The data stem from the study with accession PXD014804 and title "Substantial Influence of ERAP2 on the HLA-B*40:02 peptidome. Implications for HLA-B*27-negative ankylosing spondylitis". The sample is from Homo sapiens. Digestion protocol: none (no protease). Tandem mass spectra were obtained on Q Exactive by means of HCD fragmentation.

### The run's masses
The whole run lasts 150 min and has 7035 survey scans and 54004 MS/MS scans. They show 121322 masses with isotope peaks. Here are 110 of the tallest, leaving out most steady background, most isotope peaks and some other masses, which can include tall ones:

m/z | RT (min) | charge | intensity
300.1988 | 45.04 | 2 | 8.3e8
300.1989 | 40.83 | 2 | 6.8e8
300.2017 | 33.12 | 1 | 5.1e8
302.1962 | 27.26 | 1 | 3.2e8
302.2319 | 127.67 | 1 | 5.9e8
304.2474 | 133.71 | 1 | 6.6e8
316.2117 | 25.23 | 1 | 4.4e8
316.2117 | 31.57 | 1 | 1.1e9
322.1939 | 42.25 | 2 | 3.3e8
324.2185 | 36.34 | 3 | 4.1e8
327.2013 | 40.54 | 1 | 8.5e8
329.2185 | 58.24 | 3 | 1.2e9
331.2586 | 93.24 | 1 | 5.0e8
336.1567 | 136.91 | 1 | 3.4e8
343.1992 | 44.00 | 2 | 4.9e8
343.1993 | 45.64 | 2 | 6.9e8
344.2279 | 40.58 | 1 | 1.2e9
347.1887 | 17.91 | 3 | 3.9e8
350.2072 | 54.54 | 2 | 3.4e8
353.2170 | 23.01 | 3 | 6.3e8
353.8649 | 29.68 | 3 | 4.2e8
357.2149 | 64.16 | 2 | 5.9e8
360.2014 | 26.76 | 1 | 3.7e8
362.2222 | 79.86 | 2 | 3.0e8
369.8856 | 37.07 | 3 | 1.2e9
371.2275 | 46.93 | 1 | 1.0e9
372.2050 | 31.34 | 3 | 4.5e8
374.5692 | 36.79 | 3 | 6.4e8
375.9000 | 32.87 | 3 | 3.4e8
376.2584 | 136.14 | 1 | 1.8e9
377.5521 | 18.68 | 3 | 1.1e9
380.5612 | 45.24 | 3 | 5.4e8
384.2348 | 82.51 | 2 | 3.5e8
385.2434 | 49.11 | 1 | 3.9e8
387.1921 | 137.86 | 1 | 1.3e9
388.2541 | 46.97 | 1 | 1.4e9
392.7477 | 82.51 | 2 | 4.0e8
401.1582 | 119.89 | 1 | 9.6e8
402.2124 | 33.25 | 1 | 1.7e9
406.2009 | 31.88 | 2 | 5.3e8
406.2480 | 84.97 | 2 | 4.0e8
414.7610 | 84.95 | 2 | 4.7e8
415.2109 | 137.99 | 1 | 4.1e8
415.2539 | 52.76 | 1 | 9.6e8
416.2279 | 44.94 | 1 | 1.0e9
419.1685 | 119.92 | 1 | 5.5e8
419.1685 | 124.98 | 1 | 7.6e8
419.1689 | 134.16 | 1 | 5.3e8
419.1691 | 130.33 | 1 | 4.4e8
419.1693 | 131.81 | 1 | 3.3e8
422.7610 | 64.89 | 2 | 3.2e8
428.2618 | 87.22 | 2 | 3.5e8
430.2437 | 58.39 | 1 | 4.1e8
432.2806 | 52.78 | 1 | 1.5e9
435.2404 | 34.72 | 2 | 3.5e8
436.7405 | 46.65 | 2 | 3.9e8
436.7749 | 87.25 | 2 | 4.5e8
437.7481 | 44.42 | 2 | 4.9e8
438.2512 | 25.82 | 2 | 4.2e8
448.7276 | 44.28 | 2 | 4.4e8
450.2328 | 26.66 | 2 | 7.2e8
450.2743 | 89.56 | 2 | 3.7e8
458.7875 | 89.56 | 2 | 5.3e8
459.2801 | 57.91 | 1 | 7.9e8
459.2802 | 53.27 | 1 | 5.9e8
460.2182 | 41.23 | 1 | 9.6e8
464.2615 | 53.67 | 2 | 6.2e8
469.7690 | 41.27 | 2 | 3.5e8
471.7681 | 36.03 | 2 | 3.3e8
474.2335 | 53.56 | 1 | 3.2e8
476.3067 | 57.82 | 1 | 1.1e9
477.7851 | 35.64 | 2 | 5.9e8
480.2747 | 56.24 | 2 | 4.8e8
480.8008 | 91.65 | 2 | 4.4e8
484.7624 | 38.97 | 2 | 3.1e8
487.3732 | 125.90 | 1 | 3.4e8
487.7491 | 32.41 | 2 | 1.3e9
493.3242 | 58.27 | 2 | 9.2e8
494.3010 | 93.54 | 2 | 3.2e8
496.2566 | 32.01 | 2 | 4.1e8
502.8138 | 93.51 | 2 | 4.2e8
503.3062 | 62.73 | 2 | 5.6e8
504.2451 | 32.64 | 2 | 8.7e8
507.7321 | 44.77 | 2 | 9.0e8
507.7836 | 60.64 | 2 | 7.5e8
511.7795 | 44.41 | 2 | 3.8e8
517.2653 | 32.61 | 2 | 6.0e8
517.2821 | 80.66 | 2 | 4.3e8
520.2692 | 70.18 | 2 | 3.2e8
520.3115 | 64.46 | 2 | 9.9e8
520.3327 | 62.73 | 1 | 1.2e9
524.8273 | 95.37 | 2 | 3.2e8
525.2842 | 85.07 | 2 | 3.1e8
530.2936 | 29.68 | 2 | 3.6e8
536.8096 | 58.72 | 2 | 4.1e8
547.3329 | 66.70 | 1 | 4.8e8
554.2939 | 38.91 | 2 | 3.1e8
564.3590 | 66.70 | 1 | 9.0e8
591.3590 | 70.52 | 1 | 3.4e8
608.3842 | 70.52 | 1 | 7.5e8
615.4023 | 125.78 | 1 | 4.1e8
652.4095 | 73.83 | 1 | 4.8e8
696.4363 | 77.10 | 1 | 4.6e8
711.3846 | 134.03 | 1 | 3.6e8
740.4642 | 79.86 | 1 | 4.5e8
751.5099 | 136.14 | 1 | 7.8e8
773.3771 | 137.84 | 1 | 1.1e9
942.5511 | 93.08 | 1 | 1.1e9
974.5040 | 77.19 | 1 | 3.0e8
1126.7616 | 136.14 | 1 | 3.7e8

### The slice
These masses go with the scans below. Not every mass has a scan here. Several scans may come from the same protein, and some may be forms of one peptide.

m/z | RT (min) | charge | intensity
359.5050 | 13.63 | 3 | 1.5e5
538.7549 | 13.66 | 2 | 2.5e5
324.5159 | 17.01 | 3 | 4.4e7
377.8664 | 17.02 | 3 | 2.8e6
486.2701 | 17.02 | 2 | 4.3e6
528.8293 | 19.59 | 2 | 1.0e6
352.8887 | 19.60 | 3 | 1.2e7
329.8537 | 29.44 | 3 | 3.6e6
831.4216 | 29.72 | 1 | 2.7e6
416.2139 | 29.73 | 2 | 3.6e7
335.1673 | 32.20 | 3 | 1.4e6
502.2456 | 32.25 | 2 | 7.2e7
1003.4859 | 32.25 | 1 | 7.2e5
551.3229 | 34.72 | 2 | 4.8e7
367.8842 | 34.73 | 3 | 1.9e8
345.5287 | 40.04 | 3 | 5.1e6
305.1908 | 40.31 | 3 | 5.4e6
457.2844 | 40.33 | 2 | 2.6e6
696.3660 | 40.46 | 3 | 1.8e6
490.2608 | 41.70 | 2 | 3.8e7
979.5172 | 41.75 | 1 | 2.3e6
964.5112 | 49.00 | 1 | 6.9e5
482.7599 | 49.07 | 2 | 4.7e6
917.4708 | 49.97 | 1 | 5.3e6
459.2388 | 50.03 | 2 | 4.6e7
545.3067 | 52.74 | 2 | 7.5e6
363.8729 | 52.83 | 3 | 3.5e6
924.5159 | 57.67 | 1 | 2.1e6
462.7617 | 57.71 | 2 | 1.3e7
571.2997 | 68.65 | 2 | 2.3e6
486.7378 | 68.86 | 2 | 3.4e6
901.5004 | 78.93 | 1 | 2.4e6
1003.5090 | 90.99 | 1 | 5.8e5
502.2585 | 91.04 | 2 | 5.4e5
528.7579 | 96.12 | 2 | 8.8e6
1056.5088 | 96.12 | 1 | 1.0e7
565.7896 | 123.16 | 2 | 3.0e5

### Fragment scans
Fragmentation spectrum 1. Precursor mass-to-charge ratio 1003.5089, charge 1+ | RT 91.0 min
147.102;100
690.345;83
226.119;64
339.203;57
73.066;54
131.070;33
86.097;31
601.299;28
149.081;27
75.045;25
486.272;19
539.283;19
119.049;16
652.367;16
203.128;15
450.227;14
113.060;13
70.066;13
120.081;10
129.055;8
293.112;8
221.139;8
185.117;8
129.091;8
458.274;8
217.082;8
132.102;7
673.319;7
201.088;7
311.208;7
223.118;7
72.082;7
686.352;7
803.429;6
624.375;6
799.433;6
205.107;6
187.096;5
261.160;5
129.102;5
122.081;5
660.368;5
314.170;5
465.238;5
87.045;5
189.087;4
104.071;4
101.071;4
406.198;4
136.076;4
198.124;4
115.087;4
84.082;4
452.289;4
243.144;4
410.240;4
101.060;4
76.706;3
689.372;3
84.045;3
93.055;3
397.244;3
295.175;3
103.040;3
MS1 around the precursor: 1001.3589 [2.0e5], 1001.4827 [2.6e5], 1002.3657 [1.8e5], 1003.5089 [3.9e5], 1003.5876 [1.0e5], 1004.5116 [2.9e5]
Fragment assignments: 465.238 y4 | 690.345 y6 | 803.429 y7 | 201.088 b2 | 314.170 b3 | 539.283 b5 | 652.367 b6 | 799.433 b7 | 673.319 y6-NH3 | 624.375 a6 | 339.203 int(IPQ) | 452.289 int(IPQI) | 486.272 int(PQIF) | 601.299 int(PQIFD) | 70.066 imm P | 84.045 imm E-H2O | 86.097 imm L/I | 101.071 imm Q | 120.081 imm F
Peptide: AEIPQIFDA - high, 99%

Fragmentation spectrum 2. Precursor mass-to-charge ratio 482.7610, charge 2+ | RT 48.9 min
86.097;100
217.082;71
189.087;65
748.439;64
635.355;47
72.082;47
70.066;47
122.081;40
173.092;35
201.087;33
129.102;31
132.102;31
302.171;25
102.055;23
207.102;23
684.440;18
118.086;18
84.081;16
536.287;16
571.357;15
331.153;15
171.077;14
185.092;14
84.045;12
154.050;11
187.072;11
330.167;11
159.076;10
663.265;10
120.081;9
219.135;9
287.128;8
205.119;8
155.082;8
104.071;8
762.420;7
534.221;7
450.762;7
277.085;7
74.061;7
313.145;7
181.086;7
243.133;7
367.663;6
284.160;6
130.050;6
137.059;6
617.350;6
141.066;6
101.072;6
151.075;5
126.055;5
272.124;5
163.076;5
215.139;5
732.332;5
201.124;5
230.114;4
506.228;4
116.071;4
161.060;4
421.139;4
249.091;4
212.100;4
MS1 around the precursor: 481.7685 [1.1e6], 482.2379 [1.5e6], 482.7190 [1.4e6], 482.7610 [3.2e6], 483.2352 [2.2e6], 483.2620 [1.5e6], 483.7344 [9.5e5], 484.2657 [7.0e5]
Fragment assignments: 132.102 y1 | 536.287 y4 | 635.355 y5 | 748.439 y6 | 217.082 b2 | 330.167 b3 | 215.139 y2-CH4SO | 571.357 y5-CH4SO | 617.350 y5-H2O | 684.440 y6-CH4SO | 189.087 a2 | 302.171 a3 | 450.762 p-CH4SO++ | 243.133 int(EI) | 249.091 int(TM(+15.99)) | 72.082 imm V | 74.061 imm T | 84.045 imm E-H2O | 86.097 imm L/I | 102.055 imm E
Peptide: SEIVRTM(+15.99)L - fairly high, 90%; alternatively SEIIRM(+15.99)SL - very low, 10%
More than one peptide fits the precursor and some of the fragments.

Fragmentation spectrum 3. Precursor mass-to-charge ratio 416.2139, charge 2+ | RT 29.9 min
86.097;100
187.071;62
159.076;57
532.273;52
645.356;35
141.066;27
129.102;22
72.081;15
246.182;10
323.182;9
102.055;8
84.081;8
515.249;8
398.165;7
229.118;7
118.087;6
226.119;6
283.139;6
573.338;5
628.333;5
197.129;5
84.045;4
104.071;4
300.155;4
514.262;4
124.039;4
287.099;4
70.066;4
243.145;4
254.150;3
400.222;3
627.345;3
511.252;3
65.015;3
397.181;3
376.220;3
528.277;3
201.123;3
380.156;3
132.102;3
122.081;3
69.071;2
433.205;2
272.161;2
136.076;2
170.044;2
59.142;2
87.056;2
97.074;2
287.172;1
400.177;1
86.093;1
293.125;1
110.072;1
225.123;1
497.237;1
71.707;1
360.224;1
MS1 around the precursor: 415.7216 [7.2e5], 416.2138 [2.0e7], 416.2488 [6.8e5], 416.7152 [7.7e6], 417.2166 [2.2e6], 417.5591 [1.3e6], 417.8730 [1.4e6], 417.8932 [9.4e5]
Fragment assignments: 118.087 y1 | 246.182 y2 | 360.224 y3 | 532.273 y5 | 645.356 y6 | 323.182 y6++ | 187.071 b2 | 300.155 b3 | 400.222 y4-NH3 | 514.262 y5-H2O | 515.249 y5-NH3 | 627.345 y6-H2O | 628.333 y6-NH3 | 159.076 a2 | 272.161 a3 | 201.123 int(ID-CO) | 229.118 int(ID) | 243.145 int(NK) | 287.099 int(DGN) | 72.081 imm V | 84.045 imm E-H2O | 84.081 imm K-NH3 | 86.097 imm L/I | 87.056 imm N | 102.055 imm E
Peptide: GEIDGNKV - fairly high, 95%

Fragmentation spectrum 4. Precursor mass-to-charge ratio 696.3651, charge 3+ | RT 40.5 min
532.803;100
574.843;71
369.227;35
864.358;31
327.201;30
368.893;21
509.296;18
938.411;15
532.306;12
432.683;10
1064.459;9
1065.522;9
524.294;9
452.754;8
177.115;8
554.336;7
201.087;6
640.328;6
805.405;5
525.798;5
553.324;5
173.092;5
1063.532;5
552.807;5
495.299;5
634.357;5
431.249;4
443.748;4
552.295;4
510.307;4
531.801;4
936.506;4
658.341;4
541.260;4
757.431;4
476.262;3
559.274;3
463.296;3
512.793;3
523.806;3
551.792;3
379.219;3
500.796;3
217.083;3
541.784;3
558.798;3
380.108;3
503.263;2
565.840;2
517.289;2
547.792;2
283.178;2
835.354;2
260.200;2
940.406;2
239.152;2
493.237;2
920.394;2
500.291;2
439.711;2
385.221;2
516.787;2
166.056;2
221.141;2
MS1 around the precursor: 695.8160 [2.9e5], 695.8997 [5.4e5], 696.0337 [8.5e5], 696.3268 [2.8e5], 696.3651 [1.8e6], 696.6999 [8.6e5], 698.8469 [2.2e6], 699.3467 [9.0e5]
Fragment assignments: no assignments
Peptide: unassigned

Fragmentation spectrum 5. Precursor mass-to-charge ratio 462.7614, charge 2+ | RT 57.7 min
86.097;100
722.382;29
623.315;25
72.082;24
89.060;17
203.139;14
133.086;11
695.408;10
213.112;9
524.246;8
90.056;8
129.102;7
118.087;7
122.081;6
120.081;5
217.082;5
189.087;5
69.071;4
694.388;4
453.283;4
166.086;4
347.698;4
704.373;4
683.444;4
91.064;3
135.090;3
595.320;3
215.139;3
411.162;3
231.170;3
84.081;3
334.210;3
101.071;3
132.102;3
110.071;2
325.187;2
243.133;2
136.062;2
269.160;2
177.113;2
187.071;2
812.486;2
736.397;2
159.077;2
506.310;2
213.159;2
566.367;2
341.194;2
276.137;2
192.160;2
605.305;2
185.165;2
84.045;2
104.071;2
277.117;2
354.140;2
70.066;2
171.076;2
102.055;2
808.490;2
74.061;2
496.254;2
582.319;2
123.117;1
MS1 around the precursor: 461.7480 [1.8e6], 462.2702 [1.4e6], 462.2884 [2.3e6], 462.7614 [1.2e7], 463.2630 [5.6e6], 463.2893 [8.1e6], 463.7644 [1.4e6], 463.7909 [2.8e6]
Fragment assignments: 90.056 y1 | 203.139 y2 | 217.082 b2 | 354.140 b3 | 411.162 b4 | 524.246 b5 | 623.315 b6 | 722.382 b7 | 605.305 b6-H2O | 704.373 b7-H2O | 189.087 a2 | 496.254 a5 | 595.320 a6 | 694.388 a7 | 185.165 int(LV-CO) | 213.159 int(LV) | 72.082 imm V | 84.045 imm E-H2O | 86.097 imm L/I | 102.055 imm E | 110.071 imm H
Peptide: SEHGLVVIA - high, 99%

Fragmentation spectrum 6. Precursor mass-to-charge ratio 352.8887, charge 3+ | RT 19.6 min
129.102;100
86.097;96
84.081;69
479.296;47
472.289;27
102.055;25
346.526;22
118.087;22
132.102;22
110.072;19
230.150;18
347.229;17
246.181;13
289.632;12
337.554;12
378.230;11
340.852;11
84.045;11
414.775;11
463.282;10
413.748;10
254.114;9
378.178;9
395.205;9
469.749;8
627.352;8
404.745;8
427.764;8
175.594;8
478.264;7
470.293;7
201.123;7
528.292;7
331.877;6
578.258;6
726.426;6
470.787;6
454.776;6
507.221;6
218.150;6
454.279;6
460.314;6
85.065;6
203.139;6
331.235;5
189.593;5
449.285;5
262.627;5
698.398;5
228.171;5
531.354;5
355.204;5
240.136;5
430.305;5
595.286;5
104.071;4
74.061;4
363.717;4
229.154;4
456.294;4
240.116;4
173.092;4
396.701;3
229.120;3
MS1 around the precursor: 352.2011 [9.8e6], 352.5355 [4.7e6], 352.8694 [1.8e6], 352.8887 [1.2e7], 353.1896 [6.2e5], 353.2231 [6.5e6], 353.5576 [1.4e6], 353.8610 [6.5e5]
Fragment assignments: 132.102 y1 | 203.139 y2 | 331.235 y3 | 430.305 y4 | 414.775 y7++ | 479.296 y8++ | 229.120 b2 | 627.352 b5 | 726.426 b6 | 363.717 b6++ | 427.764 b7++ | 463.282 b8++ | 470.293 y8-H2O++ | 470.787 y8-NH3++ | 355.204 b6-NH3++ | 454.279 b8-H2O++ | 201.123 a2 | 528.292 int(ERNK) | 84.045 imm E-H2O | 84.081 imm K-NH3 | 86.097 imm L/I | 102.055 imm E | 454.776 b8-H2O++ iso1
Peptide: VERNKVKAL - high, 99%
Apparently also in the isolation window: KEHEAITKV (3+, m/z 352.20): 118.087 y1 | 246.181 y2 | 347.229 y3 | 395.205 b3 | 460.314 y4 | 531.354 y5 | 595.286 b5

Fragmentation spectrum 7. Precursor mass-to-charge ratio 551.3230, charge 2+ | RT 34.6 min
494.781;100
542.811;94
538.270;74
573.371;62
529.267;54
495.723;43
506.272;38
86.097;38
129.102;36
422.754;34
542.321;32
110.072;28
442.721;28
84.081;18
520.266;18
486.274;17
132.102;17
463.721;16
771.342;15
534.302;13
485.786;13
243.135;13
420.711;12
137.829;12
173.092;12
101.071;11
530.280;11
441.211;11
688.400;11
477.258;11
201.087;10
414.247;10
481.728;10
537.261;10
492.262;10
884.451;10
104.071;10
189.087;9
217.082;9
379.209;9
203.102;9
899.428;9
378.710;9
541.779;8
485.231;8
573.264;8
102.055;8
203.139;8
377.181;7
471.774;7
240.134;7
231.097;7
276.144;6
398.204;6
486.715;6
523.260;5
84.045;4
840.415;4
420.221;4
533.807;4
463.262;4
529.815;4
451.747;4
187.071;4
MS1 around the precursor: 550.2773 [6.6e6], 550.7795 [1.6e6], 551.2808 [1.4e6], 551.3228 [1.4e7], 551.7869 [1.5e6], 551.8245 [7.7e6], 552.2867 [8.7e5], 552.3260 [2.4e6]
Fragment assignments: 132.102 y1 | 573.371 y5 | 688.400 y6 | 422.754 y7++ | 414.247 b3 | 378.710 b6++ | 240.134 b2-H2O | 477.258 b8-NH3++ | 542.321 p-H2O++ | 542.811 p-NH3++ | 84.045 imm E-H2O | 84.081 imm K-NH3 | 86.097 imm L/I | 102.055 imm E
Peptide: KERDARTLL - high, 99%

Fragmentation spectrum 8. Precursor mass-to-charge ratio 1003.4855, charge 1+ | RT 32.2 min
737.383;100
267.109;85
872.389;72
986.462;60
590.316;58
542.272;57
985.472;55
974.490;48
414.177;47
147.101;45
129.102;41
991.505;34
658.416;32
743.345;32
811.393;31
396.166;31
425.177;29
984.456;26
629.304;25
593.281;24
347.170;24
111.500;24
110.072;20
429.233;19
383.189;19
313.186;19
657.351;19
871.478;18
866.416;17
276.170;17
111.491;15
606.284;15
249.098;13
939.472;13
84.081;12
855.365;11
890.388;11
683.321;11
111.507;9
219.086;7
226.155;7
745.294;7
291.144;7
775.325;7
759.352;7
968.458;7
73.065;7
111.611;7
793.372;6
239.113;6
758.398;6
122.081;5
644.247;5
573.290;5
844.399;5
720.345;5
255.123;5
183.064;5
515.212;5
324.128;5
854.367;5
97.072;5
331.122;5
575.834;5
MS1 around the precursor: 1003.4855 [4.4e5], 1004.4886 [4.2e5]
Fragment assignments: 590.316 y5 | 737.383 y6 | 267.109 b2 | 414.177 b3 | 542.272 b4 | 629.304 b5 | 743.345 b6 | 872.389 b7 | 573.290 y5-NH3 | 855.365 b7-NH3 | 239.113 a2 | 844.399 a7 | 985.472 p-H2O | 986.462 p-NH3 | 276.170 int(FK) | 331.122 int(SNE) | 84.081 imm K-NH3 | 110.072 imm H
Peptide: HEFKSNEL - high, 99%

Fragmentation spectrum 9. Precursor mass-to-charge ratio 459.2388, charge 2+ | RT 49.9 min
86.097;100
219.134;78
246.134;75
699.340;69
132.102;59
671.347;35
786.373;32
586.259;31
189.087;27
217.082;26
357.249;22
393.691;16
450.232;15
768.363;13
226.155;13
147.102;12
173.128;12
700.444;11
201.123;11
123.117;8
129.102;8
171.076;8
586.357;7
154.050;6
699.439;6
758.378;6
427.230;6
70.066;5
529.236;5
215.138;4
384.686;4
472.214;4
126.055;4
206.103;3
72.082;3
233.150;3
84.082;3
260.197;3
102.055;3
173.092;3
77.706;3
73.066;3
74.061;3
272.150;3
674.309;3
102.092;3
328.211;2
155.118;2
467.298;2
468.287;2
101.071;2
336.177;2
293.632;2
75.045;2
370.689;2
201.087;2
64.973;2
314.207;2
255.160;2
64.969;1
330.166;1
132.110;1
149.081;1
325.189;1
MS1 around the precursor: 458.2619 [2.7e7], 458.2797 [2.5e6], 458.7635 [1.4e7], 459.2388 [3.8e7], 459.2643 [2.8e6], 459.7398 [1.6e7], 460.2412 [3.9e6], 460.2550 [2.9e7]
Fragment assignments: 132.102 y1 | 219.134 y2 | 472.214 b4 | 529.236 b5 | 586.259 b6 | 293.632 b6++ | 699.340 b7 | 786.373 b8 | 393.691 b8++ | 201.123 y2-H2O | 314.207 y3-H2O | 768.363 b8-H2O | 384.686 b8-H2O++ | 671.347 a7 | 758.378 a8 | 450.232 p-H2O++ | 86.097 imm L/I | 102.055 imm E
Peptide: REGEGGLSL - high, 99%
Apparently also in the isolation window: SELTQPKL (2+, m/z 458.26): 217.082 b2 | 260.197 y2 | 330.166 b3 | 357.249 y3 | 586.357 y5 | 699.439 y6

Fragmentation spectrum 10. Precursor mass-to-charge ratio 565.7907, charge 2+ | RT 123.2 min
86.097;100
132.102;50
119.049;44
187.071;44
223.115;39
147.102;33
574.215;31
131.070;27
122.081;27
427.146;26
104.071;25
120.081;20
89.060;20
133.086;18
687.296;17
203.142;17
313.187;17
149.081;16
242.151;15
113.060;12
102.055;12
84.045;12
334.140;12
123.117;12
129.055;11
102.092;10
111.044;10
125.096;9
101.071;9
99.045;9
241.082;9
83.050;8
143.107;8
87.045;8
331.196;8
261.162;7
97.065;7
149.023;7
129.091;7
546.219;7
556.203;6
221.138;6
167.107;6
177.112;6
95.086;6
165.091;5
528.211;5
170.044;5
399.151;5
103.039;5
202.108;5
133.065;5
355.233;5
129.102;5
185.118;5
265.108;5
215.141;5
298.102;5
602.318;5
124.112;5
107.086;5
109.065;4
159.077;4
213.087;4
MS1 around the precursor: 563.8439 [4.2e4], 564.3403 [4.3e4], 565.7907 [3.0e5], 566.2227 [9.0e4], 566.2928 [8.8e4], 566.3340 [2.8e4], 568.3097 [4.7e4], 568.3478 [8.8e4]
Fragment assignments: 132.102 y1 | 203.142 y2 | 331.196 y3 | 241.082 b2 | 298.102 b3 | 427.146 b4 | 574.215 b5 | 687.296 b6 | 313.187 y3-H2O | 556.203 b5-H2O | 84.045 a1 | 213.087 a2 | 399.151 a4 | 546.219 a5 | 334.140 int(GEF) | 355.233 int(LLQ) | 86.097 imm L/I | 101.071 imm Q | 102.055 imm E | 120.081 imm F
Peptide: (-17.03)-QEGEFLLQAL - high, 99%

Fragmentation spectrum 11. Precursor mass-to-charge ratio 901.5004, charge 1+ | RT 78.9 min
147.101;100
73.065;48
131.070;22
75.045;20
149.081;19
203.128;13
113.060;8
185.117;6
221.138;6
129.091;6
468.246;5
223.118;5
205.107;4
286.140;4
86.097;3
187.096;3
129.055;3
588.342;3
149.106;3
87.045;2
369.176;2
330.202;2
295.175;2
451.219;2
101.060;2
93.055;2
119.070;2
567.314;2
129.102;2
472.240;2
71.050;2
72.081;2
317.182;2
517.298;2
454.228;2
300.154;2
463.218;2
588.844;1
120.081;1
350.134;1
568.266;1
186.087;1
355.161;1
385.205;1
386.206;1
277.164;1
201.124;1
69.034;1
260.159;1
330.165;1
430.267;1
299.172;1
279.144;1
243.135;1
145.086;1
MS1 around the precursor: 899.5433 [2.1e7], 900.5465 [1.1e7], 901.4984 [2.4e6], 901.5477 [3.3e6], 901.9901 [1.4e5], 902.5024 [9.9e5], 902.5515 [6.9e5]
Fragment assignments: 260.159 y2 | 317.182 y3 | 430.267 y4 | 517.298 y5 | 286.140 b3 | 385.205 b4 | 472.240 b5 | 299.172 y3-H2O | 454.228 b5-H2O | 567.314 b6-H2O | 72.081 imm V | 86.097 imm L/I
Peptide: GEVVSIGQL - fairly high, 90%

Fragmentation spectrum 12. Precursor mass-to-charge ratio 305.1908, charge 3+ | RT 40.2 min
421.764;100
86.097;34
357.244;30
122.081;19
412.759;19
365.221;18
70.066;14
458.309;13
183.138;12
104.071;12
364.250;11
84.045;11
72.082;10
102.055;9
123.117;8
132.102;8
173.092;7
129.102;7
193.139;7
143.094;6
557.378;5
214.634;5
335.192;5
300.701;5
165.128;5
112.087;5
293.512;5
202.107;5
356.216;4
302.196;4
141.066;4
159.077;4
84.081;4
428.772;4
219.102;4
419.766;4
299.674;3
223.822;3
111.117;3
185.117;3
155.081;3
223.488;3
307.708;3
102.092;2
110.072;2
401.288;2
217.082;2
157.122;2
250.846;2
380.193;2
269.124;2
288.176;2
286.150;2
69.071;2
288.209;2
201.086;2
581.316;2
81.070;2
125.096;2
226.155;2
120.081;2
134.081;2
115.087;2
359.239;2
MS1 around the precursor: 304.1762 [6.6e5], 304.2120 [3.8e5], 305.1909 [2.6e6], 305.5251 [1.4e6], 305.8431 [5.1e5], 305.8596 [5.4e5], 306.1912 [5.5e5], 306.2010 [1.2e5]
Fragment assignments: 132.102 y1 | 401.288 y3 | 557.378 y5 | 357.244 y6++ | 421.764 y7++ | 201.086 b2 | 335.192 b6++ | 412.759 y7-H2O++ | 173.092 a2 | 286.150 int(ER) | 72.082 imm V | 84.045 imm E-H2O | 86.097 imm L/I | 102.055 imm E | 112.087 imm R-NH3
Peptide: AERGVRII - fairly high, 95%

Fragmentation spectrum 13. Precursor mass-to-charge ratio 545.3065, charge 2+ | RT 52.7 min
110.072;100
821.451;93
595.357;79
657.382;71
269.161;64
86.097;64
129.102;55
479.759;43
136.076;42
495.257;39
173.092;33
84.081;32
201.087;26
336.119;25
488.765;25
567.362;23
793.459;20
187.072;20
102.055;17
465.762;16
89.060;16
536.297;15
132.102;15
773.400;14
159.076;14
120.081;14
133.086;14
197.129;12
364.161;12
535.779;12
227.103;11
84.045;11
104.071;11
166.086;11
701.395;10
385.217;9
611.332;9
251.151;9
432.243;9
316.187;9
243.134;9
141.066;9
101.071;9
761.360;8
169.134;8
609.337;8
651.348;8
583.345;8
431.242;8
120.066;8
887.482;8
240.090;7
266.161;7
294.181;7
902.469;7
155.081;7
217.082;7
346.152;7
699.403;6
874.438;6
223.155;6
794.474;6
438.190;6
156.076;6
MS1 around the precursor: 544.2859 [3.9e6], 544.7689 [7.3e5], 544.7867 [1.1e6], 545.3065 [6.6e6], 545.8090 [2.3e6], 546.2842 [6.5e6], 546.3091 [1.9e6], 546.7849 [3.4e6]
Fragment assignments: 132.102 y1 | 269.161 y2 | 495.257 y4 | 385.217 b3 | 595.357 b5 | 821.451 b7 | 479.759 b8++ | 251.151 y2-H2O | 567.362 a5 | 793.459 a7 | 536.297 p-H2O++ | 169.134 int(VP-CO) | 197.129 int(VP) | 227.103 int(PE) | 346.152 int(PEH-H2O) | 364.161 int(PEH) | 84.045 imm E-H2O | 86.097 imm L/I | 102.055 imm E | 110.072 imm H
Peptide: REVPIPEHI - high, 99%

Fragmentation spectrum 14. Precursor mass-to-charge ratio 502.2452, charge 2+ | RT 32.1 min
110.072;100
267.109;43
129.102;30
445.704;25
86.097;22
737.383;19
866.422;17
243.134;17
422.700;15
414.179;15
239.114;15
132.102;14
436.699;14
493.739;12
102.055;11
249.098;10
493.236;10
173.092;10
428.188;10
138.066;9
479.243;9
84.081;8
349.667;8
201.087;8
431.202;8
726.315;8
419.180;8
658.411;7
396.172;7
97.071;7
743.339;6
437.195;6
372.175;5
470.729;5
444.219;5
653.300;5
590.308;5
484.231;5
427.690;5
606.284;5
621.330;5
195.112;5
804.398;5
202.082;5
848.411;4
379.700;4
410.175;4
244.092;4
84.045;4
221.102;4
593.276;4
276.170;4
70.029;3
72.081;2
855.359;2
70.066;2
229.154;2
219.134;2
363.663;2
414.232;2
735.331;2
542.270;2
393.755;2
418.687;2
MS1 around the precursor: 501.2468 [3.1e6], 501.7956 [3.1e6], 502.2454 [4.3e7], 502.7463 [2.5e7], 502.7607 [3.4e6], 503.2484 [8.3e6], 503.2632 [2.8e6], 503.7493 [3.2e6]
Same neutral mass as scan 8, at another charge and at about the same time. The peaks in common include that scan's b2, b3, b4, b6, y5 and y6.
Fragment assignments: 132.102 y1 | 590.308 y5 | 737.383 y6 | 866.422 y7 | 267.109 b2 | 414.179 b3 | 542.270 b4 | 743.339 b6 | 372.175 b6++ | 436.699 b7++ | 243.134 y2-H2O | 848.411 y7-H2O | 249.098 b2-H2O | 396.172 b3-H2O | 726.315 b6-NH3 | 363.663 b6-NH3++ | 855.359 b7-NH3 | 427.690 b7-H2O++ | 428.188 b7-NH3++ | 239.114 a2 | 493.236 p-H2O++ | 493.739 p-NH3++ | 202.082 int(SN) | 244.092 int(NE) | 276.170 int(FK) | 84.045 imm E-H2O | 84.081 imm K-NH3 | 86.097 imm L/I | 102.055 imm E | 110.072 imm H
Peptide: HEFKSNEL - high, 99%

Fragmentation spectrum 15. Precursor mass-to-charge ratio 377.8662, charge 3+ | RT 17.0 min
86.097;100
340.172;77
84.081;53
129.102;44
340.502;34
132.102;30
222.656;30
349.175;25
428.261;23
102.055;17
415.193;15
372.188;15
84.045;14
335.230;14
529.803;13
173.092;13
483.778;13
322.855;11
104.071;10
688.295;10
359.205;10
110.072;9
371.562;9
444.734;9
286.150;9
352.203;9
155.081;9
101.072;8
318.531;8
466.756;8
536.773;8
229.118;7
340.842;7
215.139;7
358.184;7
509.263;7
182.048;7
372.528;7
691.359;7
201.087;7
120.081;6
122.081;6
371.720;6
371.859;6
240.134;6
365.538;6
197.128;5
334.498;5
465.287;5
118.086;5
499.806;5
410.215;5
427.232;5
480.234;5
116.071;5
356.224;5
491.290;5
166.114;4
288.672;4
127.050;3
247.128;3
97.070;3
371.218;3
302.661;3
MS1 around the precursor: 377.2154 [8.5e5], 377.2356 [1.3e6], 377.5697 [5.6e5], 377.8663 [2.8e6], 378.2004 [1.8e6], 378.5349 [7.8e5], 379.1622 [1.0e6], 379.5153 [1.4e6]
Fragment assignments: 132.102 y1 | 222.656 y3++ | 359.205 y6++ | 286.150 b2 | 415.193 b3 | 688.295 b6 | 371.859 p-H2O+++ | 372.188 p-NH3+++ | 84.045 imm E-H2O | 86.097 imm L/I | 102.055 imm E
Peptide: REEASDRRL - medium, 70%

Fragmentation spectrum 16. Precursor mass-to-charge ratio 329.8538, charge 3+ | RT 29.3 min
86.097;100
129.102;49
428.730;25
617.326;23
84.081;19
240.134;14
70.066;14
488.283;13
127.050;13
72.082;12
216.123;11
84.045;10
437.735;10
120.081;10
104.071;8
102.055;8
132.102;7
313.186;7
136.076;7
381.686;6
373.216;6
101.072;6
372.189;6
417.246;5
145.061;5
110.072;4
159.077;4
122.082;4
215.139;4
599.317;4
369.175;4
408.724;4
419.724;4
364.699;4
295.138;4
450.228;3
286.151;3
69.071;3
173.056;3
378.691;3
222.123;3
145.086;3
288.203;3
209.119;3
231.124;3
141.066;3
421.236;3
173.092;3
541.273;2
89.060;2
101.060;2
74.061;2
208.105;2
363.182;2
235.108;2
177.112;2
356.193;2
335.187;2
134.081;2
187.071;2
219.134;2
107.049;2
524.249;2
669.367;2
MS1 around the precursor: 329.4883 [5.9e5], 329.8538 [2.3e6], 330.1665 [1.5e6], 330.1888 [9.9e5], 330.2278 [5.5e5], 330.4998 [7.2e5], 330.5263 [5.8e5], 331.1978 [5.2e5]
Fragment assignments: 132.102 y1 | 288.203 y2 | 417.246 y3 | 488.283 y4 | 617.326 y5 | 373.216 y6++ | 437.735 y7++ | 428.730 b7++ | 599.317 y5-H2O | 364.699 y6-NH3++ | 177.112 b3-H2O++ | 419.724 b7-H2O++ | 215.139 a2 | 286.151 int(ER) | 84.045 imm E-H2O | 84.081 imm K-NH3 | 86.097 imm L/I | 102.055 imm E
Peptide: LEKEAERL - high, 99%

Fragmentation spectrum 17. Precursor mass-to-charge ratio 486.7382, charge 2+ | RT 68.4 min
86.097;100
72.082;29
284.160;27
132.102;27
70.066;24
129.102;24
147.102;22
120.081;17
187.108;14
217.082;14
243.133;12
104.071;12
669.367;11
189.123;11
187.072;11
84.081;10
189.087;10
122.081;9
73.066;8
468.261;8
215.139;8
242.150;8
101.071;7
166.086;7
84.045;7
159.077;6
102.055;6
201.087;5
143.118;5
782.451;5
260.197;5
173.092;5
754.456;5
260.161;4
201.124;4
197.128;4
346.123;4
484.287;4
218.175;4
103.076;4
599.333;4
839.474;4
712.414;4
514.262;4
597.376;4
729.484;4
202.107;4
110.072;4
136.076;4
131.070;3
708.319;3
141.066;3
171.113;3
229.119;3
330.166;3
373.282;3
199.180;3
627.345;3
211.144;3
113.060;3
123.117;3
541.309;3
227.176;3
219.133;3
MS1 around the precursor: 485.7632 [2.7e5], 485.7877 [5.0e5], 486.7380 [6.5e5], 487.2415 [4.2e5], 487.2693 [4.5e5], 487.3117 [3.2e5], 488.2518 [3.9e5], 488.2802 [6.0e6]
Fragment assignments: 187.108 y2 | 284.160 y3 | 627.345 y6 | 217.082 b2 | 346.123 b3 | 189.087 a2 | 70.066 imm P | 72.082 imm V | 84.045 imm E-H2O | 102.055 imm E | 120.081 imm F
Peptide: SEEFPVPPA - fairly high, 90%

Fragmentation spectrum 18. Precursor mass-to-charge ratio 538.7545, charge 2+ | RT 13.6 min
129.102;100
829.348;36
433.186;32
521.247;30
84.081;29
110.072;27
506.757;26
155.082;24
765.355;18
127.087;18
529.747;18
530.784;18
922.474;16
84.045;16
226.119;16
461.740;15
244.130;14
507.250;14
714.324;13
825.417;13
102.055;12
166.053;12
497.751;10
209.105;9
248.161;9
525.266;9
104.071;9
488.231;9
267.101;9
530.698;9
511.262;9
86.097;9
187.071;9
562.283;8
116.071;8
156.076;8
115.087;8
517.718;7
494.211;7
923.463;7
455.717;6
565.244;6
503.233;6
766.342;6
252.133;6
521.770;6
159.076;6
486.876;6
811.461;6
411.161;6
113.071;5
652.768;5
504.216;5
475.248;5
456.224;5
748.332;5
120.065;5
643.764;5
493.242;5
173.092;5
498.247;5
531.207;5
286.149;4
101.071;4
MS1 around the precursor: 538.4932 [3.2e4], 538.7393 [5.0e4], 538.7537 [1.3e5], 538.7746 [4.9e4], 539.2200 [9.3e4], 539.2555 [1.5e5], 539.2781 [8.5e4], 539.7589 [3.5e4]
Fragment assignments: 120.065 y1 | 248.161 y2 | 286.149 b2 | 433.186 b3 | 714.324 b6 | 829.348 b7 | 102.055 y1-H2O | 765.355 b7-CH4SO | 506.757 p-CH4SO++ | 529.747 p-H2O++ | 84.045 imm E-H2O | 84.081 imm K-NH3
Peptide: REM(+15.99)PPSDKT - high, 99%

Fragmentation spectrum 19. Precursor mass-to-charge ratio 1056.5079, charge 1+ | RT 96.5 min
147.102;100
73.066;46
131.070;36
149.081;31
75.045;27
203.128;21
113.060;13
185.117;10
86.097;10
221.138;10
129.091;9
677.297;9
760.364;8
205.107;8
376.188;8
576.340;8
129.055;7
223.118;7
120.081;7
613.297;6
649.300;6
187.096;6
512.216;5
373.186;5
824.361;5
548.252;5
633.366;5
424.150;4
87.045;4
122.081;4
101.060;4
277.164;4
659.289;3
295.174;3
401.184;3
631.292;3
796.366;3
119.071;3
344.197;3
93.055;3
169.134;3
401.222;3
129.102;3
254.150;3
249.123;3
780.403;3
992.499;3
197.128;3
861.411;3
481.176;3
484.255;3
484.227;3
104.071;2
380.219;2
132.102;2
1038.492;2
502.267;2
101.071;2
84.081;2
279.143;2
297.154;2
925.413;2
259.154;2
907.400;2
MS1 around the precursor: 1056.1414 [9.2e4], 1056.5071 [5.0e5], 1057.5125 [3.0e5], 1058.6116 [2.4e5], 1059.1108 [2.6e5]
Fragment assignments: 132.102 y1 | 380.219 y3 | 576.340 y5 | 633.366 y6 | 780.403 y7 | 424.150 b3 | 481.176 b4 | 677.297 b6 | 824.361 b7 | 925.413 b8 | 613.297 b6-CH4SO | 659.289 b6-H2O | 760.364 b7-CH4SO | 861.411 b8-CH4SO | 907.400 b8-H2O | 249.123 a2 | 649.300 a6 | 796.366 a7 | 1038.492 p-H2O | 86.097 imm L/I | 120.081 imm F
Peptide: FEM(+15.99)GPVFTL - fairly high, 90%

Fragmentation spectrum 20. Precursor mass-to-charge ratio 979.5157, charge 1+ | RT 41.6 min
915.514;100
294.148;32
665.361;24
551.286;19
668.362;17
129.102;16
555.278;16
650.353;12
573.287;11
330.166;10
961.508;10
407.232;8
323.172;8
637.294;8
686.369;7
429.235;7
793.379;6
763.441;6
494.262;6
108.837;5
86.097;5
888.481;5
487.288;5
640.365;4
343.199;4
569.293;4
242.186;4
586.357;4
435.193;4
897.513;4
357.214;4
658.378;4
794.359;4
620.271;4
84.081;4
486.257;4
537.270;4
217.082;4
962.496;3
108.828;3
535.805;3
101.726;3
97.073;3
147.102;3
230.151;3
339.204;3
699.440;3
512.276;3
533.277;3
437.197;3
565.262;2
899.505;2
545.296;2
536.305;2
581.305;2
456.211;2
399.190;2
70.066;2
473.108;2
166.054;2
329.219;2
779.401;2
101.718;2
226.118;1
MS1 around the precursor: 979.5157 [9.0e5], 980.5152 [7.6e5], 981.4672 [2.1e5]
Fragment assignments: 166.054 y1 | 294.148 y2 | 407.232 y3 | 494.262 y4 | 551.286 y5 | 650.353 y6 | 763.441 y7 | 217.082 b2 | 330.166 b3 | 429.235 b4 | 486.257 b5 | 573.287 b6 | 686.369 b7 | 230.151 y2-CH4SO | 487.288 y5-CH4SO | 533.277 y5-H2O | 586.357 y6-CH4SO | 699.440 y7-CH4SO | 555.278 b6-H2O | 668.362 b7-H2O | 545.296 a6 | 658.378 a7 | 915.514 p-CH4SO | 961.508 p-H2O | 962.496 p-NH3 | 329.219 int(SIK) | 357.214 int(IVGS) | 84.081 imm K-NH3 | 86.097 imm L/I
Peptide: SEIVGSIKM(+15.99) - high, 99%

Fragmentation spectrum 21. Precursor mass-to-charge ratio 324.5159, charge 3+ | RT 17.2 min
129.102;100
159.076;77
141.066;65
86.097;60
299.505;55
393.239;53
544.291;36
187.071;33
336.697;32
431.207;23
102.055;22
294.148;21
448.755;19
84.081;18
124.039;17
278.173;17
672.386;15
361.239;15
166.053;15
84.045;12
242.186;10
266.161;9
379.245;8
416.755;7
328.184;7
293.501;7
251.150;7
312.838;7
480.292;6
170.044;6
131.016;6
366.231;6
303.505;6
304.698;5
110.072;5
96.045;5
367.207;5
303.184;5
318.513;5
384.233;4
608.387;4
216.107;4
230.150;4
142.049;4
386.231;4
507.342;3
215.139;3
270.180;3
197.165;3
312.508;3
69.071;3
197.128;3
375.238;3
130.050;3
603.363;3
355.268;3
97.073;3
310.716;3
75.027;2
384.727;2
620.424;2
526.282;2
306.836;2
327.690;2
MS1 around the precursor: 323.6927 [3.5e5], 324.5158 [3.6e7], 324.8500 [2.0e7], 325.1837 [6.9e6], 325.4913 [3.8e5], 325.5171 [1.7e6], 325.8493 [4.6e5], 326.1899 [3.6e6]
Fragment assignments: 166.053 y1 | 294.148 y2 | 431.207 y3 | 216.107 y3++ | 544.291 y4 | 672.386 y5 | 336.697 y5++ | 393.239 y6++ | 187.071 b2 | 230.150 y2-CH4SO | 367.207 y3-CH4SO | 480.292 y4-CH4SO | 526.282 y4-H2O | 608.387 y5-CH4SO | 304.698 y5-CH4SO++ | 328.184 y5-NH3++ | 361.239 y6-CH4SO++ | 384.727 y6-NH3++ | 448.755 y7-H2O++ | 159.076 a2 | 303.184 p-CH4SO+++ | 318.513 p-H2O+++ | 242.186 int(IK) | 251.150 int(IH) | 266.161 int(HK) | 355.268 int(IKI) | 379.245 int(KIH) | 507.342 int(KIHK) | 84.045 imm E-H2O | 84.081 imm K-NH3 | 86.097 imm L/I | 102.055 imm E | 110.072 imm H
Peptide: GEIKIHKM(+15.99) - high, 99%

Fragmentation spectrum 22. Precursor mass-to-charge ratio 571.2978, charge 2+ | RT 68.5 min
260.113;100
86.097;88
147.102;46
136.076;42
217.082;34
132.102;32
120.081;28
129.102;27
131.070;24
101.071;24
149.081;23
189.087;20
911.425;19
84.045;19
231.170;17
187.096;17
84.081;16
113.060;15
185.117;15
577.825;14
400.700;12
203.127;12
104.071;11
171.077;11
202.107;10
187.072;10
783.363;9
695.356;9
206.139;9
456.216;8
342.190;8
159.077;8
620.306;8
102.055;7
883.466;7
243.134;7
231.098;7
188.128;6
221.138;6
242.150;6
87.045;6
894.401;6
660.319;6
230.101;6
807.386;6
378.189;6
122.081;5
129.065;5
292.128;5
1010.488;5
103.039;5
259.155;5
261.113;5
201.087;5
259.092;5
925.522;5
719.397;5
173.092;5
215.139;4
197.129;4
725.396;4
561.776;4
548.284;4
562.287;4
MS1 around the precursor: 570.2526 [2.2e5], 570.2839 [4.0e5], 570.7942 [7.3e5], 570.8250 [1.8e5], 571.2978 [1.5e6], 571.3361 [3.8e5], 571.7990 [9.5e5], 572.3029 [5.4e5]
Fragment assignments: 132.102 y1 | 231.170 y2 | 925.522 y7 | 217.082 b2 | 620.306 b5 | 783.363 b6 | 911.425 b7 | 456.216 b7++ | 1010.488 b8 | 894.401 b7-NH3 | 189.087 a2 | 562.287 p-H2O++ | 548.284 int(KQYQ) | 84.045 imm Q-NH3 | 84.081 imm K-NH3 | 86.097 imm L/I | 101.071 imm Q | 120.081 imm F | 136.076 imm Y
Peptide: TDFKQYQVL - high, 99%

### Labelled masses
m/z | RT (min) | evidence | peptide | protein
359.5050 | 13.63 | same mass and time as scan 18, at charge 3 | REM(+15.99)PPSDKT | ABCF2
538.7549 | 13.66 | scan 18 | REM(+15.99)PPSDKT | ABCF2
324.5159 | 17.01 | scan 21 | GEIKIHKM(+15.99) | LIMA1
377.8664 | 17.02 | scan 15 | REEASDRRL (uncertain) | SCLT1, if the peptide is right
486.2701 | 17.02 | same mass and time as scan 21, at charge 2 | GEIKIHKM(+15.99) | LIMA1
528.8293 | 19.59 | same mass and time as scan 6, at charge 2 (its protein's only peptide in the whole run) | VERNKVKAL | WDR12 (rests on one peptide)
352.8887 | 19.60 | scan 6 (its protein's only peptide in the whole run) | VERNKVKAL | WDR12 (rests on one peptide)
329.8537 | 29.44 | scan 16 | LEKEAERL | ABCF2 (or a close relative)
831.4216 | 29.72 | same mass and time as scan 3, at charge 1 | GEIDGNKV | NCL
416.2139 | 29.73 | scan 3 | GEIDGNKV | NCL
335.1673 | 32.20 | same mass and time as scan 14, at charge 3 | HEFKSNEL | CSE1L
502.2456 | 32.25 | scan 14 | HEFKSNEL | CSE1L
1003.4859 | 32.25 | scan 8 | HEFKSNEL | CSE1L
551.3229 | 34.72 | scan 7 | KERDARTLL | NCL
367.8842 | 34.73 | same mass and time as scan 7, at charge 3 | KERDARTLL | NCL
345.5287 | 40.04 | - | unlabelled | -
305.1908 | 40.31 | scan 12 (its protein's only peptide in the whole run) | AERGVRII | PCDHGA7 (or a close relative) (rests on one peptide)
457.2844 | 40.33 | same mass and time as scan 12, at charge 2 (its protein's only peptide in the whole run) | AERGVRII | PCDHGA7 (or a close relative) (rests on one peptide)
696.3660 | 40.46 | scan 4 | unlabelled | -
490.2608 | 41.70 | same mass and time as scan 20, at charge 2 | SEIVGSIKM(+15.99) | AP1M1
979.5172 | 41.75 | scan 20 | SEIVGSIKM(+15.99) | AP1M1
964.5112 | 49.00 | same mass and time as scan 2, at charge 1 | SEIVRTM(+15.99)L | POLR3C
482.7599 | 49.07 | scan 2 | SEIVRTM(+15.99)L | POLR3C
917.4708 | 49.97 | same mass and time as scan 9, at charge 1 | REGEGGLSL | MOV10
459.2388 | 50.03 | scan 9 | REGEGGLSL | MOV10
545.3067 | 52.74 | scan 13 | REVPIPEHI | ABCF2
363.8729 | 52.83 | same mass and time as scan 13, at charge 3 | REVPIPEHI | ABCF2
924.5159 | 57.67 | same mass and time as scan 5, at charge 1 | SEHGLVVIA | ESD
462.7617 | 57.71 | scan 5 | SEHGLVVIA | ESD
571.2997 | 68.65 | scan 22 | TDFKQYQVL | PRPF8
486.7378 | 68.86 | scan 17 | SEEFPVPPA | MRPL44
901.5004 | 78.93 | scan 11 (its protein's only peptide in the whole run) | GEVVSIGQL | SRCAP (rests on one peptide)
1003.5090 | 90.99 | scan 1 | AEIPQIFDA | XPO1
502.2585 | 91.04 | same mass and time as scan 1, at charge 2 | AEIPQIFDA | XPO1
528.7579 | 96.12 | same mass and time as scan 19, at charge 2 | FEM(+15.99)GPVFTL | MT-CO2
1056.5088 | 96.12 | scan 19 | FEM(+15.99)GPVFTL | MT-CO2
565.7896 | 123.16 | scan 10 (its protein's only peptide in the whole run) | (-17.03)-QEGEFLLQAL | AHR (rests on one peptide)

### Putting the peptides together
- Scans 3 and 7: 2 peptides of Nucleolin (NCL, P19338). These scans cover residues 388-396 and 633-640 of its 710 residues.
- Scans 13, 16 and 18: 3 peptides of ATP-binding cassette sub-family F member 2 (ABCF2, Q9UG63). These scans cover residues 134-142, 149-157 and 172-179 of its 623 residues. 1 of the peptides could also come from a close relative.